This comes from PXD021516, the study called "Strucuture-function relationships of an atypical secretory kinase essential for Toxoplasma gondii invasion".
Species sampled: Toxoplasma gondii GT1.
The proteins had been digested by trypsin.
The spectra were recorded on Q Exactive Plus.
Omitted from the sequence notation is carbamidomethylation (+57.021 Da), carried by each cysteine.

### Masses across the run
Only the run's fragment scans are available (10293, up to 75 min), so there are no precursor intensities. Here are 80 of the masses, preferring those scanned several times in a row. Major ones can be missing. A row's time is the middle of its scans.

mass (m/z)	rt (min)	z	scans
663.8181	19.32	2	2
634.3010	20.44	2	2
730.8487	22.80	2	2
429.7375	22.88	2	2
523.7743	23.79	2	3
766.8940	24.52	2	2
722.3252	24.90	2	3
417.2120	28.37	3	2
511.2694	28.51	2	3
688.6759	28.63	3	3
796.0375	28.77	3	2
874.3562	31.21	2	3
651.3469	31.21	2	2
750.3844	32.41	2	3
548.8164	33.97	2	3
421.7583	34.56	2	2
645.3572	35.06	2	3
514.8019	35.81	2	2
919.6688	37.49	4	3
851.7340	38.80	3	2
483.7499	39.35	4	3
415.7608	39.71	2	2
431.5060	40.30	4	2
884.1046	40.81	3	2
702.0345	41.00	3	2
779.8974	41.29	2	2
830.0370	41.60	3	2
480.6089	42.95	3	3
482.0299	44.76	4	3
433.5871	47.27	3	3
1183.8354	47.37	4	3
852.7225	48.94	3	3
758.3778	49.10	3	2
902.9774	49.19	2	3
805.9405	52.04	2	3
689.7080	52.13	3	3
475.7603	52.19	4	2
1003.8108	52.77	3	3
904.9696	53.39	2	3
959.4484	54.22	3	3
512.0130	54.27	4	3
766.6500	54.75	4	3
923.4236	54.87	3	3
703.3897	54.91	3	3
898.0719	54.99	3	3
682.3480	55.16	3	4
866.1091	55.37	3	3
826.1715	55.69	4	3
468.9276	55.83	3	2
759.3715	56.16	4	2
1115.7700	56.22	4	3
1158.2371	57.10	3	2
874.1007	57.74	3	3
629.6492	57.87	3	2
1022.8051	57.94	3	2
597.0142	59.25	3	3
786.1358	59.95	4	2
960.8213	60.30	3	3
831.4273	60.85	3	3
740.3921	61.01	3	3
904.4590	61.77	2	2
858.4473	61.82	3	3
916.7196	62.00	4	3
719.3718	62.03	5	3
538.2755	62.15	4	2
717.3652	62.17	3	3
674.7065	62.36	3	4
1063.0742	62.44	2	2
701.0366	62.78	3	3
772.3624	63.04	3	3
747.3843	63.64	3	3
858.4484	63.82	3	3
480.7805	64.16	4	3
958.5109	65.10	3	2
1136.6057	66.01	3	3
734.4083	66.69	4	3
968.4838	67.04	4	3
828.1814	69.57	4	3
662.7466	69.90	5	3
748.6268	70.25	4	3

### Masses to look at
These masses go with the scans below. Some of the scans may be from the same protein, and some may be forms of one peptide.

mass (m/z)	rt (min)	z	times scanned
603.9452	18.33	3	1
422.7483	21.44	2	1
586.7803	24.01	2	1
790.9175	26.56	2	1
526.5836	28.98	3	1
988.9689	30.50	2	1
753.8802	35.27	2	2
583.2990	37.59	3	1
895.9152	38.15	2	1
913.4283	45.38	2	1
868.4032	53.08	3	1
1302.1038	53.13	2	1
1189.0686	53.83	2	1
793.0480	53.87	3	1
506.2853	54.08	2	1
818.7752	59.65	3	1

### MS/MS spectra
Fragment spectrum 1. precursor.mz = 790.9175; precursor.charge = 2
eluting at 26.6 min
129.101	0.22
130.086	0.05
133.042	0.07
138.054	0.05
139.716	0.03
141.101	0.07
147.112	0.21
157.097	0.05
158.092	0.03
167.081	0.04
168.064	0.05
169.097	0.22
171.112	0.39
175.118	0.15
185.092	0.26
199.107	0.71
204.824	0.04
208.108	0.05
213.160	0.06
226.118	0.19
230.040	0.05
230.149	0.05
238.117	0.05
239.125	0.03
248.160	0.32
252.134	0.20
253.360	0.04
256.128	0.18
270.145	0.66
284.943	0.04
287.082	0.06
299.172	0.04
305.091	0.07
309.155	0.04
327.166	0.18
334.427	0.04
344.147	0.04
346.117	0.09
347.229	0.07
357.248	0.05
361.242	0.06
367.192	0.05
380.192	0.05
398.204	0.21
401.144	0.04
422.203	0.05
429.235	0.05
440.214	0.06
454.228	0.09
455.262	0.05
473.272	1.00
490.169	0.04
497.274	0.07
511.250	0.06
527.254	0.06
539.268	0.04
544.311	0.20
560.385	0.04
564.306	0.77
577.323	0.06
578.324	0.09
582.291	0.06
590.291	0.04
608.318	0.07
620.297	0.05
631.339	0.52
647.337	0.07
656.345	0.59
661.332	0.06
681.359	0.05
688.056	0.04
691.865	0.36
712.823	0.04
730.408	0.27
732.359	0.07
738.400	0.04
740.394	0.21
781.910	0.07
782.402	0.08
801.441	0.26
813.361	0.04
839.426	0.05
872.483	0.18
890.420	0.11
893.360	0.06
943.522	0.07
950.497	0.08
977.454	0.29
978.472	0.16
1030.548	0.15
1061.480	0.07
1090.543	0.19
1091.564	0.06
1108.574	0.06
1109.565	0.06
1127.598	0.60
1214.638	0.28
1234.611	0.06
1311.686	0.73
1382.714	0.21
Assignment: TPAPSPSAAAVSAPQTK (99%)
From: Putative ubiquitin specific protease 39 isoform 2 (TGGT1_294360, A0A125YRG4)
Peaks accounted for: 129.101: y1-H2O; 130.086: y1-NH3; 141.101: int(PA-CO); 147.112: y1; 157.097: int(PS-CO); 167.081: int(PS-H2O); 169.097: int(PA); 171.112: a2; 185.092: int(PS); 199.107: b2; 226.118: int(PQ); 230.149: y2-H2O; 238.117: int(APS-H2O); 248.160: y2; 252.134: b3-H2O; 256.128: int(APS); 270.145: b3; 309.155: int(PQT-H2O); 327.166: int(PQT); 367.192: b4; 398.204: int(APQT); 440.214: int(PSPSA); 454.228: b5; 455.262: y4-H2O; 473.272: y4; 497.274: int(PSAAAV); 511.250: int(PSPSAA); 544.311: y5; 564.306: y12^2; 620.297: b7-H2O; 631.339: y6; 647.337: y14-H2O^2; 656.345: y14^2; 691.865: y15^2; 730.408: y7; 740.394: y16^2; 781.910: prec-H2O^2; 782.402: prec-NH3^2; 801.441: y8; 872.483: y9; 943.522: y10; 950.497: b11; 1030.548: y11; 1090.543: b13-H2O; 1108.574: b13; 1127.598: y12; 1214.638: y13; 1311.686: y14; 1382.714: y15

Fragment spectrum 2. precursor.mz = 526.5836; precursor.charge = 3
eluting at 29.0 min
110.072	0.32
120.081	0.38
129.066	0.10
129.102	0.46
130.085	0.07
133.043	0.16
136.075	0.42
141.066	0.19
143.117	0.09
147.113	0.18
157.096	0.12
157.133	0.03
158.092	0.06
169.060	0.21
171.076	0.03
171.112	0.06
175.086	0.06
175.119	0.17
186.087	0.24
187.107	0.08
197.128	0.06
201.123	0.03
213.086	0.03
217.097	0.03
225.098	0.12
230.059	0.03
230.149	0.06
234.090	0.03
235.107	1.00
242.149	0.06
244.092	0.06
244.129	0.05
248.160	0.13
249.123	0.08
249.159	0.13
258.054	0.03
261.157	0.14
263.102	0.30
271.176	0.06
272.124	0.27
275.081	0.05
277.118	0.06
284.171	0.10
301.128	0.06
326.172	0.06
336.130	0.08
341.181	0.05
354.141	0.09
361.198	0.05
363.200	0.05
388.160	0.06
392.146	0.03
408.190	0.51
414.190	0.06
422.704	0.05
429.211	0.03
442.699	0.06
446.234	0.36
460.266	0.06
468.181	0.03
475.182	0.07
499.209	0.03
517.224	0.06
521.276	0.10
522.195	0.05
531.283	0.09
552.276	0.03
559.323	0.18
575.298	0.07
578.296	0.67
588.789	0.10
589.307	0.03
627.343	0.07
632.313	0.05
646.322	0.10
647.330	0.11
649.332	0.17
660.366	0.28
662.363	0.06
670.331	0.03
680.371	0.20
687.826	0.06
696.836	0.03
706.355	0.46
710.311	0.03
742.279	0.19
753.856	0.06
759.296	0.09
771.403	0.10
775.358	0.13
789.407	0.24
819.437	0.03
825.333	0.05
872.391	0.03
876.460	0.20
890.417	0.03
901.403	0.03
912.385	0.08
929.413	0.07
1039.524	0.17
Assignment: ANESHYGLGAGICTK (99%)
From: Aldehyde dehydrogenase (TGGT1_222160, S7VZX7)
Peaks accounted for: 110.072: immonium H; 129.102: y1-H2O; 130.085: y1-NH3; 133.043: immonium C(cam); 136.075: immonium Y; 147.113: y1; 158.092: a2; 169.060: b2-NH3; 186.087: b2; 230.149: y2-H2O; 242.149: int(LGA); 248.160: y2; 336.130: int(ESH-H2O); 354.141: int(ESH); 388.160: int(SHY); 408.190: y3; 468.181: int(NESH); 521.276: y4; 522.195: b5-NH3; 578.296: y5; 588.789: y11^2; 632.313: y12^2; 649.332: y6; 687.826: y13-H2O^2; 696.836: y13^2; 706.355: y7; 742.279: b7-NH3; 753.856: y14^2; 759.296: b7; 819.437: y8; 872.391: b8; 876.460: y9; 912.385: b9-NH3; 929.413: b9; 1039.524: y10

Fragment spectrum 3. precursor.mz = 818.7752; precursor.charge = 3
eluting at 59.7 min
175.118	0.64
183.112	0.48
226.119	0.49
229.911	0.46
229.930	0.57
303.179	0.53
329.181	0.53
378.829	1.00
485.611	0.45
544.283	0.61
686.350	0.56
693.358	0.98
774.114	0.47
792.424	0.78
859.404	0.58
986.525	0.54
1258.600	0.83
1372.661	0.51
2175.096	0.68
Assignment: VTQVLPQFVALSESYVQVYQR (90%)
From: Putative ubiquitin specific protease 39 isoform 2 (TGGT1_294360, A0A125YRG4)
Peaks accounted for: 175.118: y1; 183.112: b2-H2O; 226.119: int(PQ); 303.179: y2; 329.181: b3; 686.350: y11^2; 693.358: y5; 792.424: y6; 1258.600: y10

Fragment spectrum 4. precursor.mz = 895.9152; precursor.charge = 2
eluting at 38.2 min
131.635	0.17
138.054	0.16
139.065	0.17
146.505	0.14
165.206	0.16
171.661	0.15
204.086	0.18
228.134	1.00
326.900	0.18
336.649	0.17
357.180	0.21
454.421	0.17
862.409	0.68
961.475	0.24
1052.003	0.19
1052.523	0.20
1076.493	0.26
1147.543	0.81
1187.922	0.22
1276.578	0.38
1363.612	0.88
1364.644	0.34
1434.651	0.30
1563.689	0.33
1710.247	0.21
Assignment: VQEASEADVDMAVEAAR (99%)
From: Aldehyde dehydrogenase (TGGT1_222160, S7VZX7)
Peaks accounted for: 228.134: b2; 357.180: b3; 862.409: y8; 961.475: y9; 1076.493: y10; 1147.543: y11; 1276.578: y12; 1363.612: y13; 1434.651: y14; 1563.689: y15

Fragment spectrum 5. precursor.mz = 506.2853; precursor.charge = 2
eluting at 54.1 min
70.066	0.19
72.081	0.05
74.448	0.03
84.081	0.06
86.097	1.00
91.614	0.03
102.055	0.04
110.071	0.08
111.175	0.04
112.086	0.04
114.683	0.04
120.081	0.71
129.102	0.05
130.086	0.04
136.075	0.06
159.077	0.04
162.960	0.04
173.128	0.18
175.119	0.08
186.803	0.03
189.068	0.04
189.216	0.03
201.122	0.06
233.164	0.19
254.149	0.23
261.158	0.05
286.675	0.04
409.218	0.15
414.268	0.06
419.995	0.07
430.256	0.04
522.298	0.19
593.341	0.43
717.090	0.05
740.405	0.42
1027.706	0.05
Assignment: ASLFALFSR (99%)
From: ABC transporter transmembrane region domain-containing protein (TGGT1_209190, S7VXW5)
Peaks accounted for: 86.097: immonium L/I; 112.086: immonium R-NH3; 120.081: immonium F; 159.077: b2; 173.128: int(SL-CO); 175.119: y1; 201.122: int(SL); 233.164: int(LF-CO); 254.149: b3-H2O; 261.158: int(LF); 409.218: y3; 522.298: y4; 593.341: y5; 740.405: y6

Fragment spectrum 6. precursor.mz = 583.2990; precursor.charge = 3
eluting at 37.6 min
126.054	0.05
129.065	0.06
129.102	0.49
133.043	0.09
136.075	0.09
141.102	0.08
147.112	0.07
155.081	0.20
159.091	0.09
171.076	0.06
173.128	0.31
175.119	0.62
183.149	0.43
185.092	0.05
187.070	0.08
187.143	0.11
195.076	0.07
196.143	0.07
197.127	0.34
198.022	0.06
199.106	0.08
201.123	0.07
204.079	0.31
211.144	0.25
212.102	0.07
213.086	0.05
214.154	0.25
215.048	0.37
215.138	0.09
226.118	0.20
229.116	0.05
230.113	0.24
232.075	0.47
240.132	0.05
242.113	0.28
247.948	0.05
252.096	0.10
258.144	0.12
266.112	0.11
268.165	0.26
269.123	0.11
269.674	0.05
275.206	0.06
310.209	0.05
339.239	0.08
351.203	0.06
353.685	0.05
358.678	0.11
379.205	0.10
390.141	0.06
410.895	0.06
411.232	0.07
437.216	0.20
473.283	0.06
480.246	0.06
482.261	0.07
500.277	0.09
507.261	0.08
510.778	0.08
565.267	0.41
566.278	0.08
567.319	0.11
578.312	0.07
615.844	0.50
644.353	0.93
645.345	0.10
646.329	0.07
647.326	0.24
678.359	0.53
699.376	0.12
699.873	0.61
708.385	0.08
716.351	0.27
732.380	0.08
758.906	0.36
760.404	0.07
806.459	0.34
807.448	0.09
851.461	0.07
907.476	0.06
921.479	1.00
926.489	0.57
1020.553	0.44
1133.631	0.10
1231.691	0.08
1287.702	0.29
Assignment: ACTQGPLVDKIQFDR (99%)
From: Aldehyde dehydrogenase (TGGT1_222160, S7VZX7)
Peaks accounted for: 133.043: immonium C(cam); 155.081: int(GP); 175.119: y1; 183.149: int(PL-CO); 204.079: a2; 211.144: int(PL); 212.102: int(TQ-H2O); 230.113: int(TQ); 232.075: b2; 268.165: int(GPL); 310.209: int(PLV); 390.141: int(CTQ); 437.216: y3; 510.778: y8^2; 565.267: y4; 567.319: y9^2; 615.844: y10^2; 644.353: y11^2; 647.326: b12-H2O^2; 678.359: y5; 699.376: y12-H2O^2; 699.873: y12-NH3^2; 708.385: y12^2; 758.906: y13^2; 806.459: y6; 921.479: y7; 1020.553: y8; 1133.631: y9; 1287.702: y11

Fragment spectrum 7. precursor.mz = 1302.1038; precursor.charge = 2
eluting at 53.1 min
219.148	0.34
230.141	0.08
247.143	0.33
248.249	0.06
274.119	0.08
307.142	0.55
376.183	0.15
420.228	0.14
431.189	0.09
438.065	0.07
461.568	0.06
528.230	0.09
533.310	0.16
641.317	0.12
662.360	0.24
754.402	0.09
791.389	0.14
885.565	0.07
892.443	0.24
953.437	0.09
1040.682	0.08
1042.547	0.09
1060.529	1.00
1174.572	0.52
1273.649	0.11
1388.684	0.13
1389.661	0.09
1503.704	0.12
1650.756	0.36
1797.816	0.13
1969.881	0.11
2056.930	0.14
Assignment: FVEATSGNFFDDVNPATEELICK (99%)
From: Aldehyde dehydrogenase (TGGT1_222160, S7VZX7)
Peaks accounted for: 219.148: a2; 247.143: b2; 274.119: int(IC); 307.142: y2; 376.183: b3; 420.228: y3; 528.230: int(PATEE); 533.310: y4; 662.360: y5; 791.389: y6; 892.443: y7; 953.437: b9; 1060.529: y9; 1174.572: y10; 1273.649: y11; 1388.684: y12; 1503.704: y13; 1650.756: y14; 1797.816: y15

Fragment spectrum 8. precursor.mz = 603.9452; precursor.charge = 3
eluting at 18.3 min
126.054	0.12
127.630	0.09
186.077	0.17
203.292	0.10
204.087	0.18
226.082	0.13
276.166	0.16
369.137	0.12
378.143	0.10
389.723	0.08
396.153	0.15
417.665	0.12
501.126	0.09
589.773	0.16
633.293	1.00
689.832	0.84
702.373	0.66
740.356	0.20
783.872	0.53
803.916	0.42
Assignment: ENSTLSTGESERNETR (90%)
From: ABC transporter transmembrane region domain-containing protein (TGGT1_209190, S7VXW5)
Peaks accounted for: 226.082: b2-H2O; 276.166: y2; 589.773: y10^2; 633.293: y11^2; 689.832: y12^2; 740.356: y13^2; 783.872: y14^2

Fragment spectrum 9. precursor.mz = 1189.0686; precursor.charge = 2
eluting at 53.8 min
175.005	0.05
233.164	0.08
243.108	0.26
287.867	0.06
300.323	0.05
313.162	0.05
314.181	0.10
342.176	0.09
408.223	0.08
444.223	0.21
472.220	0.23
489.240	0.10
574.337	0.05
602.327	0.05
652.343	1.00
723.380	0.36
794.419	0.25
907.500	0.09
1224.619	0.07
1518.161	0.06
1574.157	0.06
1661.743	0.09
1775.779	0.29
Assignment: AGNVFINCYNTTDIAAPFGGFK (99%)
From: Aldehyde dehydrogenase (TGGT1_222160, S7VZX7)
Peaks accounted for: 243.108: b3; 314.181: a4; 342.176: b4; 408.223: y4; 472.220: b5-NH3; 489.240: b5; 602.327: b6; 652.343: y6; 723.380: y7; 794.419: y8; 907.500: y9; 1224.619: y12; 1661.743: y15

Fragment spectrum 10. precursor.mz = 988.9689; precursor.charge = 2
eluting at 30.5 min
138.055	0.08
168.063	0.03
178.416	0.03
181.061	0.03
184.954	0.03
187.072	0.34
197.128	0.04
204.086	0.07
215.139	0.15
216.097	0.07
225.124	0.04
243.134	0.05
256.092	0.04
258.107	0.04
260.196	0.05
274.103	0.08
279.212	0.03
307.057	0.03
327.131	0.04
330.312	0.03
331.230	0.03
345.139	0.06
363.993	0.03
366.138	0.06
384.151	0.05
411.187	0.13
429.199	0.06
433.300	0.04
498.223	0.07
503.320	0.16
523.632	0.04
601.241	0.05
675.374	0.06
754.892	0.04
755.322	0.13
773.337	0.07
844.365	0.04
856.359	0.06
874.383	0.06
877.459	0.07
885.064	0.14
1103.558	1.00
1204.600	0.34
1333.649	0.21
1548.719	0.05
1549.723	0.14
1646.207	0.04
Assignment: EIGESQETPETTGDTAALK (99%)
From: ABC transporter transmembrane region domain-containing protein (TGGT1_209190, S7VXW5)
Peaks accounted for: 187.072: int(GE); 215.139: a2; 216.097: int(SQ); 225.124: b2-H2O; 243.134: b2; 256.092: int(GES-H2O); 258.107: int(QE); 260.196: y2; 274.103: int(GES); 327.131: int(ESQ-H2O); 331.230: y3; 345.139: int(ESQ); 411.187: b4-H2O; 429.199: b4; 498.223: b5-H2O; 503.320: y5; 675.374: y7; 755.322: b7-H2O; 773.337: b7; 856.359: b8-H2O; 874.383: b8; 877.459: y9; 1103.558: y11; 1204.600: y12; 1333.649: y13; 1548.719: y15

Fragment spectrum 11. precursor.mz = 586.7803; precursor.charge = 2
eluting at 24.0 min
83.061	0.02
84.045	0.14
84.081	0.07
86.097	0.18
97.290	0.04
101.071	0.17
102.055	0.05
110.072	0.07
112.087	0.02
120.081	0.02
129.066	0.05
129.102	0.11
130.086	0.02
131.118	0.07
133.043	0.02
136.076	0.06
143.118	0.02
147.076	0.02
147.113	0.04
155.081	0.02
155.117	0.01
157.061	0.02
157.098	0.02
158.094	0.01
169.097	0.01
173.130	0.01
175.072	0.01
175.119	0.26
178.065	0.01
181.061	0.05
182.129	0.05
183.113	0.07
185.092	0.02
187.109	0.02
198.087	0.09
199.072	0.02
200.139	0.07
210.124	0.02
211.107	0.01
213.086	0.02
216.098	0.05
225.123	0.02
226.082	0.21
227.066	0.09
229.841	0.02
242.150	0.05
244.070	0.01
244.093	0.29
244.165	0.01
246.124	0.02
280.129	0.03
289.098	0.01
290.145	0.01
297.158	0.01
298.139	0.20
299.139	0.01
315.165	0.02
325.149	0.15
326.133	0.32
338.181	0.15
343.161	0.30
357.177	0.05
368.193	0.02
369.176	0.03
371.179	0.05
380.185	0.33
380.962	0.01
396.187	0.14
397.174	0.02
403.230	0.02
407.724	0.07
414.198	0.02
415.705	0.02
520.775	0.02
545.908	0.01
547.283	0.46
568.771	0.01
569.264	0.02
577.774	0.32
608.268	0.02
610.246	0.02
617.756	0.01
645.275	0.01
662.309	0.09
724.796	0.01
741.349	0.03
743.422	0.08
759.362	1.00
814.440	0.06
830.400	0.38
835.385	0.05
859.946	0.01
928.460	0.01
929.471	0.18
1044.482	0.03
Assignment: QDVAPDGSIDR (99%)
From: Putative ubiquitin specific protease 39 isoform 2 (TGGT1_294360, A0A125YRG4)
Peaks accounted for: 84.045: immonium Q-NH3; 86.097: immonium L/I; 101.071: a1; 112.087: immonium R-NH3; 158.094: y1-NH3; 169.097: int(AP); 175.119: y1; 185.092: int(PD-CO); 213.086: int(PD); 216.098: a2; 226.082: b2-H2O; 227.066: b2-NH3; 244.093: b2; 290.145: y2; 315.165: a3; 325.149: b3-H2O; 326.133: b3-NH3; 343.161: b3; 371.179: y7-H2O^2; 380.185: y7^2; 396.187: b4-H2O; 397.174: b4-NH3; 403.230: y3; 414.198: b4; 415.705: y8^2; 547.283: y5; 577.774: prec-H2O^2; 608.268: b6-H2O; 662.309: y6; 741.349: y7-H2O; 759.362: y7; 830.400: y8; 929.471: y9

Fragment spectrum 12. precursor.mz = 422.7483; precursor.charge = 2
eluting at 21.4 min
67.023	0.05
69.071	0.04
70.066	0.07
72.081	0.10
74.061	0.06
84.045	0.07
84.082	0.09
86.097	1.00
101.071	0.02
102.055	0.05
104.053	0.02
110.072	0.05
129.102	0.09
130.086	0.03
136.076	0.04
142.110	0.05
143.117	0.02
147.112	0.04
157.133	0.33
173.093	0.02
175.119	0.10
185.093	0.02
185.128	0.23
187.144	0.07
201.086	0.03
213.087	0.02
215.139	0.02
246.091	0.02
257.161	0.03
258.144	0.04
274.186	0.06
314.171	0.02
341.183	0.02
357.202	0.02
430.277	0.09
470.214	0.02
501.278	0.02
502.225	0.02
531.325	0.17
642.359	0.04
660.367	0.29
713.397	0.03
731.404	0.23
Assignment: IAETGVVR (99%)
From: Aldehyde dehydrogenase (TGGT1_222160, S7VZX7)
Peaks accounted for: 72.081: immonium V; 74.061: immonium T; 84.045: immonium E-H2O; 86.097: immonium L/I; 102.055: immonium E; 157.133: a2; 173.093: int(AE-CO); 175.119: y1; 185.128: b2; 201.086: int(AE); 257.161: y2-NH3; 258.144: int(TGV); 274.186: y2; 314.171: b3; 357.202: y7-H2O^2; 430.277: y4; 531.325: y5; 642.359: y6-H2O; 660.367: y6; 713.397: y7-H2O; 731.404: y7

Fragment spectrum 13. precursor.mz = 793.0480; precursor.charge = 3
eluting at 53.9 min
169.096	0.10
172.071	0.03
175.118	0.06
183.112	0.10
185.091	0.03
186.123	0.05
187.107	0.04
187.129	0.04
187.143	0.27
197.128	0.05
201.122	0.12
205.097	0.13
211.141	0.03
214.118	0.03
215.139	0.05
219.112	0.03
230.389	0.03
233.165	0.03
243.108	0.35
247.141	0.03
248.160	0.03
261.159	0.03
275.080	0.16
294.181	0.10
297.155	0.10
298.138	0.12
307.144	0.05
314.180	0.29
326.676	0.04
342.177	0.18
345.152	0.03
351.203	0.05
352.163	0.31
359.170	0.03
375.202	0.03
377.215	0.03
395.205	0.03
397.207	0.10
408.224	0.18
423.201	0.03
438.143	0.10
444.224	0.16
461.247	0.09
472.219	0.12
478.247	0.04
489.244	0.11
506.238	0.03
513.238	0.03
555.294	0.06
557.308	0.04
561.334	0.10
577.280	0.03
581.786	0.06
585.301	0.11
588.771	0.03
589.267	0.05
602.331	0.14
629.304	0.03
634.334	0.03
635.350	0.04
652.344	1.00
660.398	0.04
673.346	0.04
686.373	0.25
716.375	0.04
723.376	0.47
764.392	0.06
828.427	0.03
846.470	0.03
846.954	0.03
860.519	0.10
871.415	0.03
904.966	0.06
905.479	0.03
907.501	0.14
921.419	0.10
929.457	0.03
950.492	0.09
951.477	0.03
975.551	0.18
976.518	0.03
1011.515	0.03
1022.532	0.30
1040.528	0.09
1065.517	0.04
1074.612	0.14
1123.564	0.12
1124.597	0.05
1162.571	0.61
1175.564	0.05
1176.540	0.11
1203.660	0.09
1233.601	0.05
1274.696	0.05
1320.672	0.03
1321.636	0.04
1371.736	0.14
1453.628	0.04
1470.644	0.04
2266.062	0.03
The same neutral mass as scan 9, at another charge and at about the same time. Shared peaks include that scan's b3, b4, b5, b6, y4, y6, y7 and y9.
Assignment: AGNVFINCYNTTDIAAPFGGFK (99%)
From: Aldehyde dehydrogenase (TGGT1_222160, S7VZX7)
Peaks accounted for: 243.108: b3; 294.181: y2; 314.180: a4; 326.676: y6^2; 342.177: b4; 351.203: y3; 359.170: int(PFGG); 375.202: int(FIN); 408.224: y4; 438.143: int(NCY); 461.247: a5; 472.219: b5-NH3; 489.244: b5; 506.238: int(PFGGF); 555.294: y5; 585.301: b6-NH3; 602.331: b6; 652.344: y6; 716.375: b7; 723.376: y7; 907.501: y9; 1022.532: y10; 1123.564: y11; 1320.672: y13-H2O; 1321.636: y13-NH3; 1470.644: b13
Further peaks fit a co-eluting peptide: TLPAEVDSLVALTTR (2+), giving 175.118: y1; 215.139: b2; 377.215: y3; 561.334: y5; 860.519: y8; 975.551: y9; 1074.612: y10; 1203.660: y11; 1274.696: y12

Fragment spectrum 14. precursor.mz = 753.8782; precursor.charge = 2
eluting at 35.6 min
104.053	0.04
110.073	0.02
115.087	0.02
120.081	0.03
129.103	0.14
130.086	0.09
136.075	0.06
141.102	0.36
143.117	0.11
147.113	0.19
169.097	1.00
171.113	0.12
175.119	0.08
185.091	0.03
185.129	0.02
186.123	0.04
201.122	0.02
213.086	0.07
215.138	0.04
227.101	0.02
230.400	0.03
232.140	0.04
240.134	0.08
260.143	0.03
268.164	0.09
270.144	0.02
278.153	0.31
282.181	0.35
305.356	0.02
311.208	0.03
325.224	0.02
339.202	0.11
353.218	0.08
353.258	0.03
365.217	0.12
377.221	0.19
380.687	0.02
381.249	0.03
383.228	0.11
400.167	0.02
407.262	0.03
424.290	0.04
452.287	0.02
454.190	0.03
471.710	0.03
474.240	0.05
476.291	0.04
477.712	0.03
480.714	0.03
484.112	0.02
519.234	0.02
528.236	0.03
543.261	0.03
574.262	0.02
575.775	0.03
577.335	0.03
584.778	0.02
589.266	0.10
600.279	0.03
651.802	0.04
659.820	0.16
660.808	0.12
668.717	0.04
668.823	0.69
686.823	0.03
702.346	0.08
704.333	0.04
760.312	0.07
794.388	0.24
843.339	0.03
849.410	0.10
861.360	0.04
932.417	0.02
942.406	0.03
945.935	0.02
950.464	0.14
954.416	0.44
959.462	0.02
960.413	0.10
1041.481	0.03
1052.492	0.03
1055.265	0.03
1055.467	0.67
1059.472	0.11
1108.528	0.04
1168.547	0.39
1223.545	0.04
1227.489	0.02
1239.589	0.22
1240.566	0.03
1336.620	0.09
Assignment: VAPALTCGCTVVMK (99%)
From: Aldehyde dehydrogenase (TGGT1_222160, S7VZX7)
Peaks accounted for: 104.053: immonium M; 129.103: y1-H2O; 130.086: y1-NH3; 141.102: int(AP-CO); 143.117: a2; 147.113: y1; 169.097: int(AP); 171.113: b2; 185.129: int(AL); 201.122: int(TV); 215.138: int(LT); 240.134: int(APA); 260.143: y2-H2O; 268.164: b3; 278.153: y2; 282.181: int(PAL); 311.208: a4; 339.202: b4; 353.218: int(APAL); 377.221: y3; 383.228: int(PALT); 424.290: a5; 452.287: b5; 476.291: y4; 477.712: y8^2; 519.234: y9-H2O^2; 528.236: y9^2; 543.261: int(PALTC); 575.775: y10-H2O^2; 577.335: y5; 584.778: y10^2; 600.279: int(PALTCG); 659.820: y12-H2O^2; 668.823: y12^2; 704.333: y13^2; 794.388: y7; 954.416: y8; 1055.467: y9; 1168.547: y10; 1239.589: y11
Further peaks fit a co-eluting peptide: VSPDGTTFLDANNR (2+), giving 175.119: y1; 474.240: y4; 589.266: y5; 702.346: y6; 950.464: y8; 1108.528: y10

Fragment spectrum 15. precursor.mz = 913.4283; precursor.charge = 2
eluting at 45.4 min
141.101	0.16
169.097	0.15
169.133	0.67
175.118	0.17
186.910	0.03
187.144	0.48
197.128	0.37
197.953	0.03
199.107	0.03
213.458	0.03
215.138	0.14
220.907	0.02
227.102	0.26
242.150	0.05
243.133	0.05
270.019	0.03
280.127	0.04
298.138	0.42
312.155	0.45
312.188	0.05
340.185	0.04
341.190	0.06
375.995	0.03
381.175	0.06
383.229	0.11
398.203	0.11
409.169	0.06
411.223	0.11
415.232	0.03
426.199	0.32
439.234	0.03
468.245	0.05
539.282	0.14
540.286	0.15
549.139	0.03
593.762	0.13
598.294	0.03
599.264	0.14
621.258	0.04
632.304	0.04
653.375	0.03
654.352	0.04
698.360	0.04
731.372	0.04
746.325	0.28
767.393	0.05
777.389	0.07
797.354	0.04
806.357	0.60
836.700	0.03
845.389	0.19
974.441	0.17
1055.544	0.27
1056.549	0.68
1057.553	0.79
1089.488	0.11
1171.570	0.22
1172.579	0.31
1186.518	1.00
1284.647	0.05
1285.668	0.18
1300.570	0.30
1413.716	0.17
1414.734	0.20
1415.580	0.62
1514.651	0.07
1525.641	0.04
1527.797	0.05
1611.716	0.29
Assignment: TIPVDNPDEVFCYTR (99%)
From: Aldehyde dehydrogenase (TGGT1_222160, S7VZX7)
Peaks accounted for: 175.118: y1; 187.144: a2; 197.128: b2-H2O; 215.138: b2; 312.155: int(PVD); 312.188: b3; 426.199: int(PVDN); 439.234: y3; 593.762: y9^2; 599.264: y4; 746.325: y5; 797.354: y13-H2O^2; 806.357: y13^2; 845.389: y6; 974.441: y7; 1089.488: y8; 1186.518: y9; 1300.570: y10; 1415.580: y11; 1514.651: y12; 1611.716: y13

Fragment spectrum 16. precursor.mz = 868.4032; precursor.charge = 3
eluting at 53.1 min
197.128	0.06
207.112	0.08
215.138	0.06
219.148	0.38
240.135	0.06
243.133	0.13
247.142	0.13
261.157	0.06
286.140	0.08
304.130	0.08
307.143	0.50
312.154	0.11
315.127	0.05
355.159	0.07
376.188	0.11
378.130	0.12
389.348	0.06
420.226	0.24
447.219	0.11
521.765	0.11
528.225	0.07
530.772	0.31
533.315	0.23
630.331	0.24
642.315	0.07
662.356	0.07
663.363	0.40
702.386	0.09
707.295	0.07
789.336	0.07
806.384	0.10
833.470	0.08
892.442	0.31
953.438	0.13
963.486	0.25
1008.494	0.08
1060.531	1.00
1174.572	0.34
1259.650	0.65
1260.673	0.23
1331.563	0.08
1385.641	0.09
The same neutral mass as scan 7, in a different charge state and at about the same time. Shared peaks include scan 7's b9, y2, y3, y4, y5, y7, y9 and y10.
Assignment: FVEATSGNFFDDVNPATEELICK (99%)
From: Aldehyde dehydrogenase (TGGT1_222160, S7VZX7)
Peaks accounted for: 215.138: int(EL-CO); 219.148: a2; 243.133: int(EL); 247.142: b2; 307.143: y2; 376.188: b3; 378.130: int(FDD); 420.226: y3; 447.219: b4; 521.765: y9-H2O^2; 530.772: y9^2; 533.315: y4; 662.356: y5; 789.336: b8-NH3; 806.384: b8; 892.442: y7; 953.438: b9; 963.486: y8; 1060.531: y9; 1174.572: y10

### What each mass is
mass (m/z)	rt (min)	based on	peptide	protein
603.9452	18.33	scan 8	ENSTLSTGESERNETR	ABC transporter transmembrane region domain-containing protein (S7VXW5)
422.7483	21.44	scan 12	IAETGVVR	Aldehyde dehydrogenase (S7VZX7)
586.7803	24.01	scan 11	QDVAPDGSIDR	Putative ubiquitin specific protease 39 isoform 2 (A0A125YRG4)
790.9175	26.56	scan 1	TPAPSPSAAAVSAPQTK	Putative ubiquitin specific protease 39 isoform 2 (A0A125YRG4)
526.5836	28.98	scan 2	ANESHYGLGAGICTK	Aldehyde dehydrogenase (S7VZX7)
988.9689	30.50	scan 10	EIGESQETPETTGDTAALK	ABC transporter transmembrane region domain-containing protein (S7VXW5)
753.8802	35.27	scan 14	VAPALTCGCTVVMK	Aldehyde dehydrogenase (S7VZX7)
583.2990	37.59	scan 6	ACTQGPLVDKIQFDR	Aldehyde dehydrogenase (S7VZX7)
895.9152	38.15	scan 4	VQEASEADVDMAVEAAR	Aldehyde dehydrogenase (S7VZX7)
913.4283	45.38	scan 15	TIPVDNPDEVFCYTR	Aldehyde dehydrogenase (S7VZX7)
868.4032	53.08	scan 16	FVEATSGNFFDDVNPATEELICK	Aldehyde dehydrogenase (S7VZX7)
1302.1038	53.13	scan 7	FVEATSGNFFDDVNPATEELICK	Aldehyde dehydrogenase (S7VZX7)
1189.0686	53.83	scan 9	AGNVFINCYNTTDIAAPFGGFK	Aldehyde dehydrogenase (S7VZX7)
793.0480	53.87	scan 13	AGNVFINCYNTTDIAAPFGGFK	Aldehyde dehydrogenase (S7VZX7)
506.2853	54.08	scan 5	ASLFALFSR	ABC transporter transmembrane region domain-containing protein (S7VXW5)
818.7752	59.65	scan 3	VTQVLPQFVALSESYVQVYQR	Putative ubiquitin specific protease 39 isoform 2 (A0A125YRG4)

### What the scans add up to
- Scans 1, 3 and 11: 3 peptides of Putative ubiquitin specific protease 39 isoform 2 (TGGT1_294360, A0A125YRG4). These scans cover residues 53-69 and 483-514 of its 571 residues.
- Scans 2, 4, 6, 7, 9, 12, 13, 14, 15 and 16: 8 peptides of Aldehyde dehydrogenase (TGGT1_222160, S7VZX7). These scans cover residues 18-57, 131-145, 169-182, 243-250, 328-342, 410-424 and 438-459 of its 497 residues.
- Scans 5, 8 and 10: 3 peptides of ABC transporter transmembrane region domain-containing protein (TGGT1_209190, S7VXW5). These scans cover residues 20-28, 510-528 and 710-725 of its 798 residues.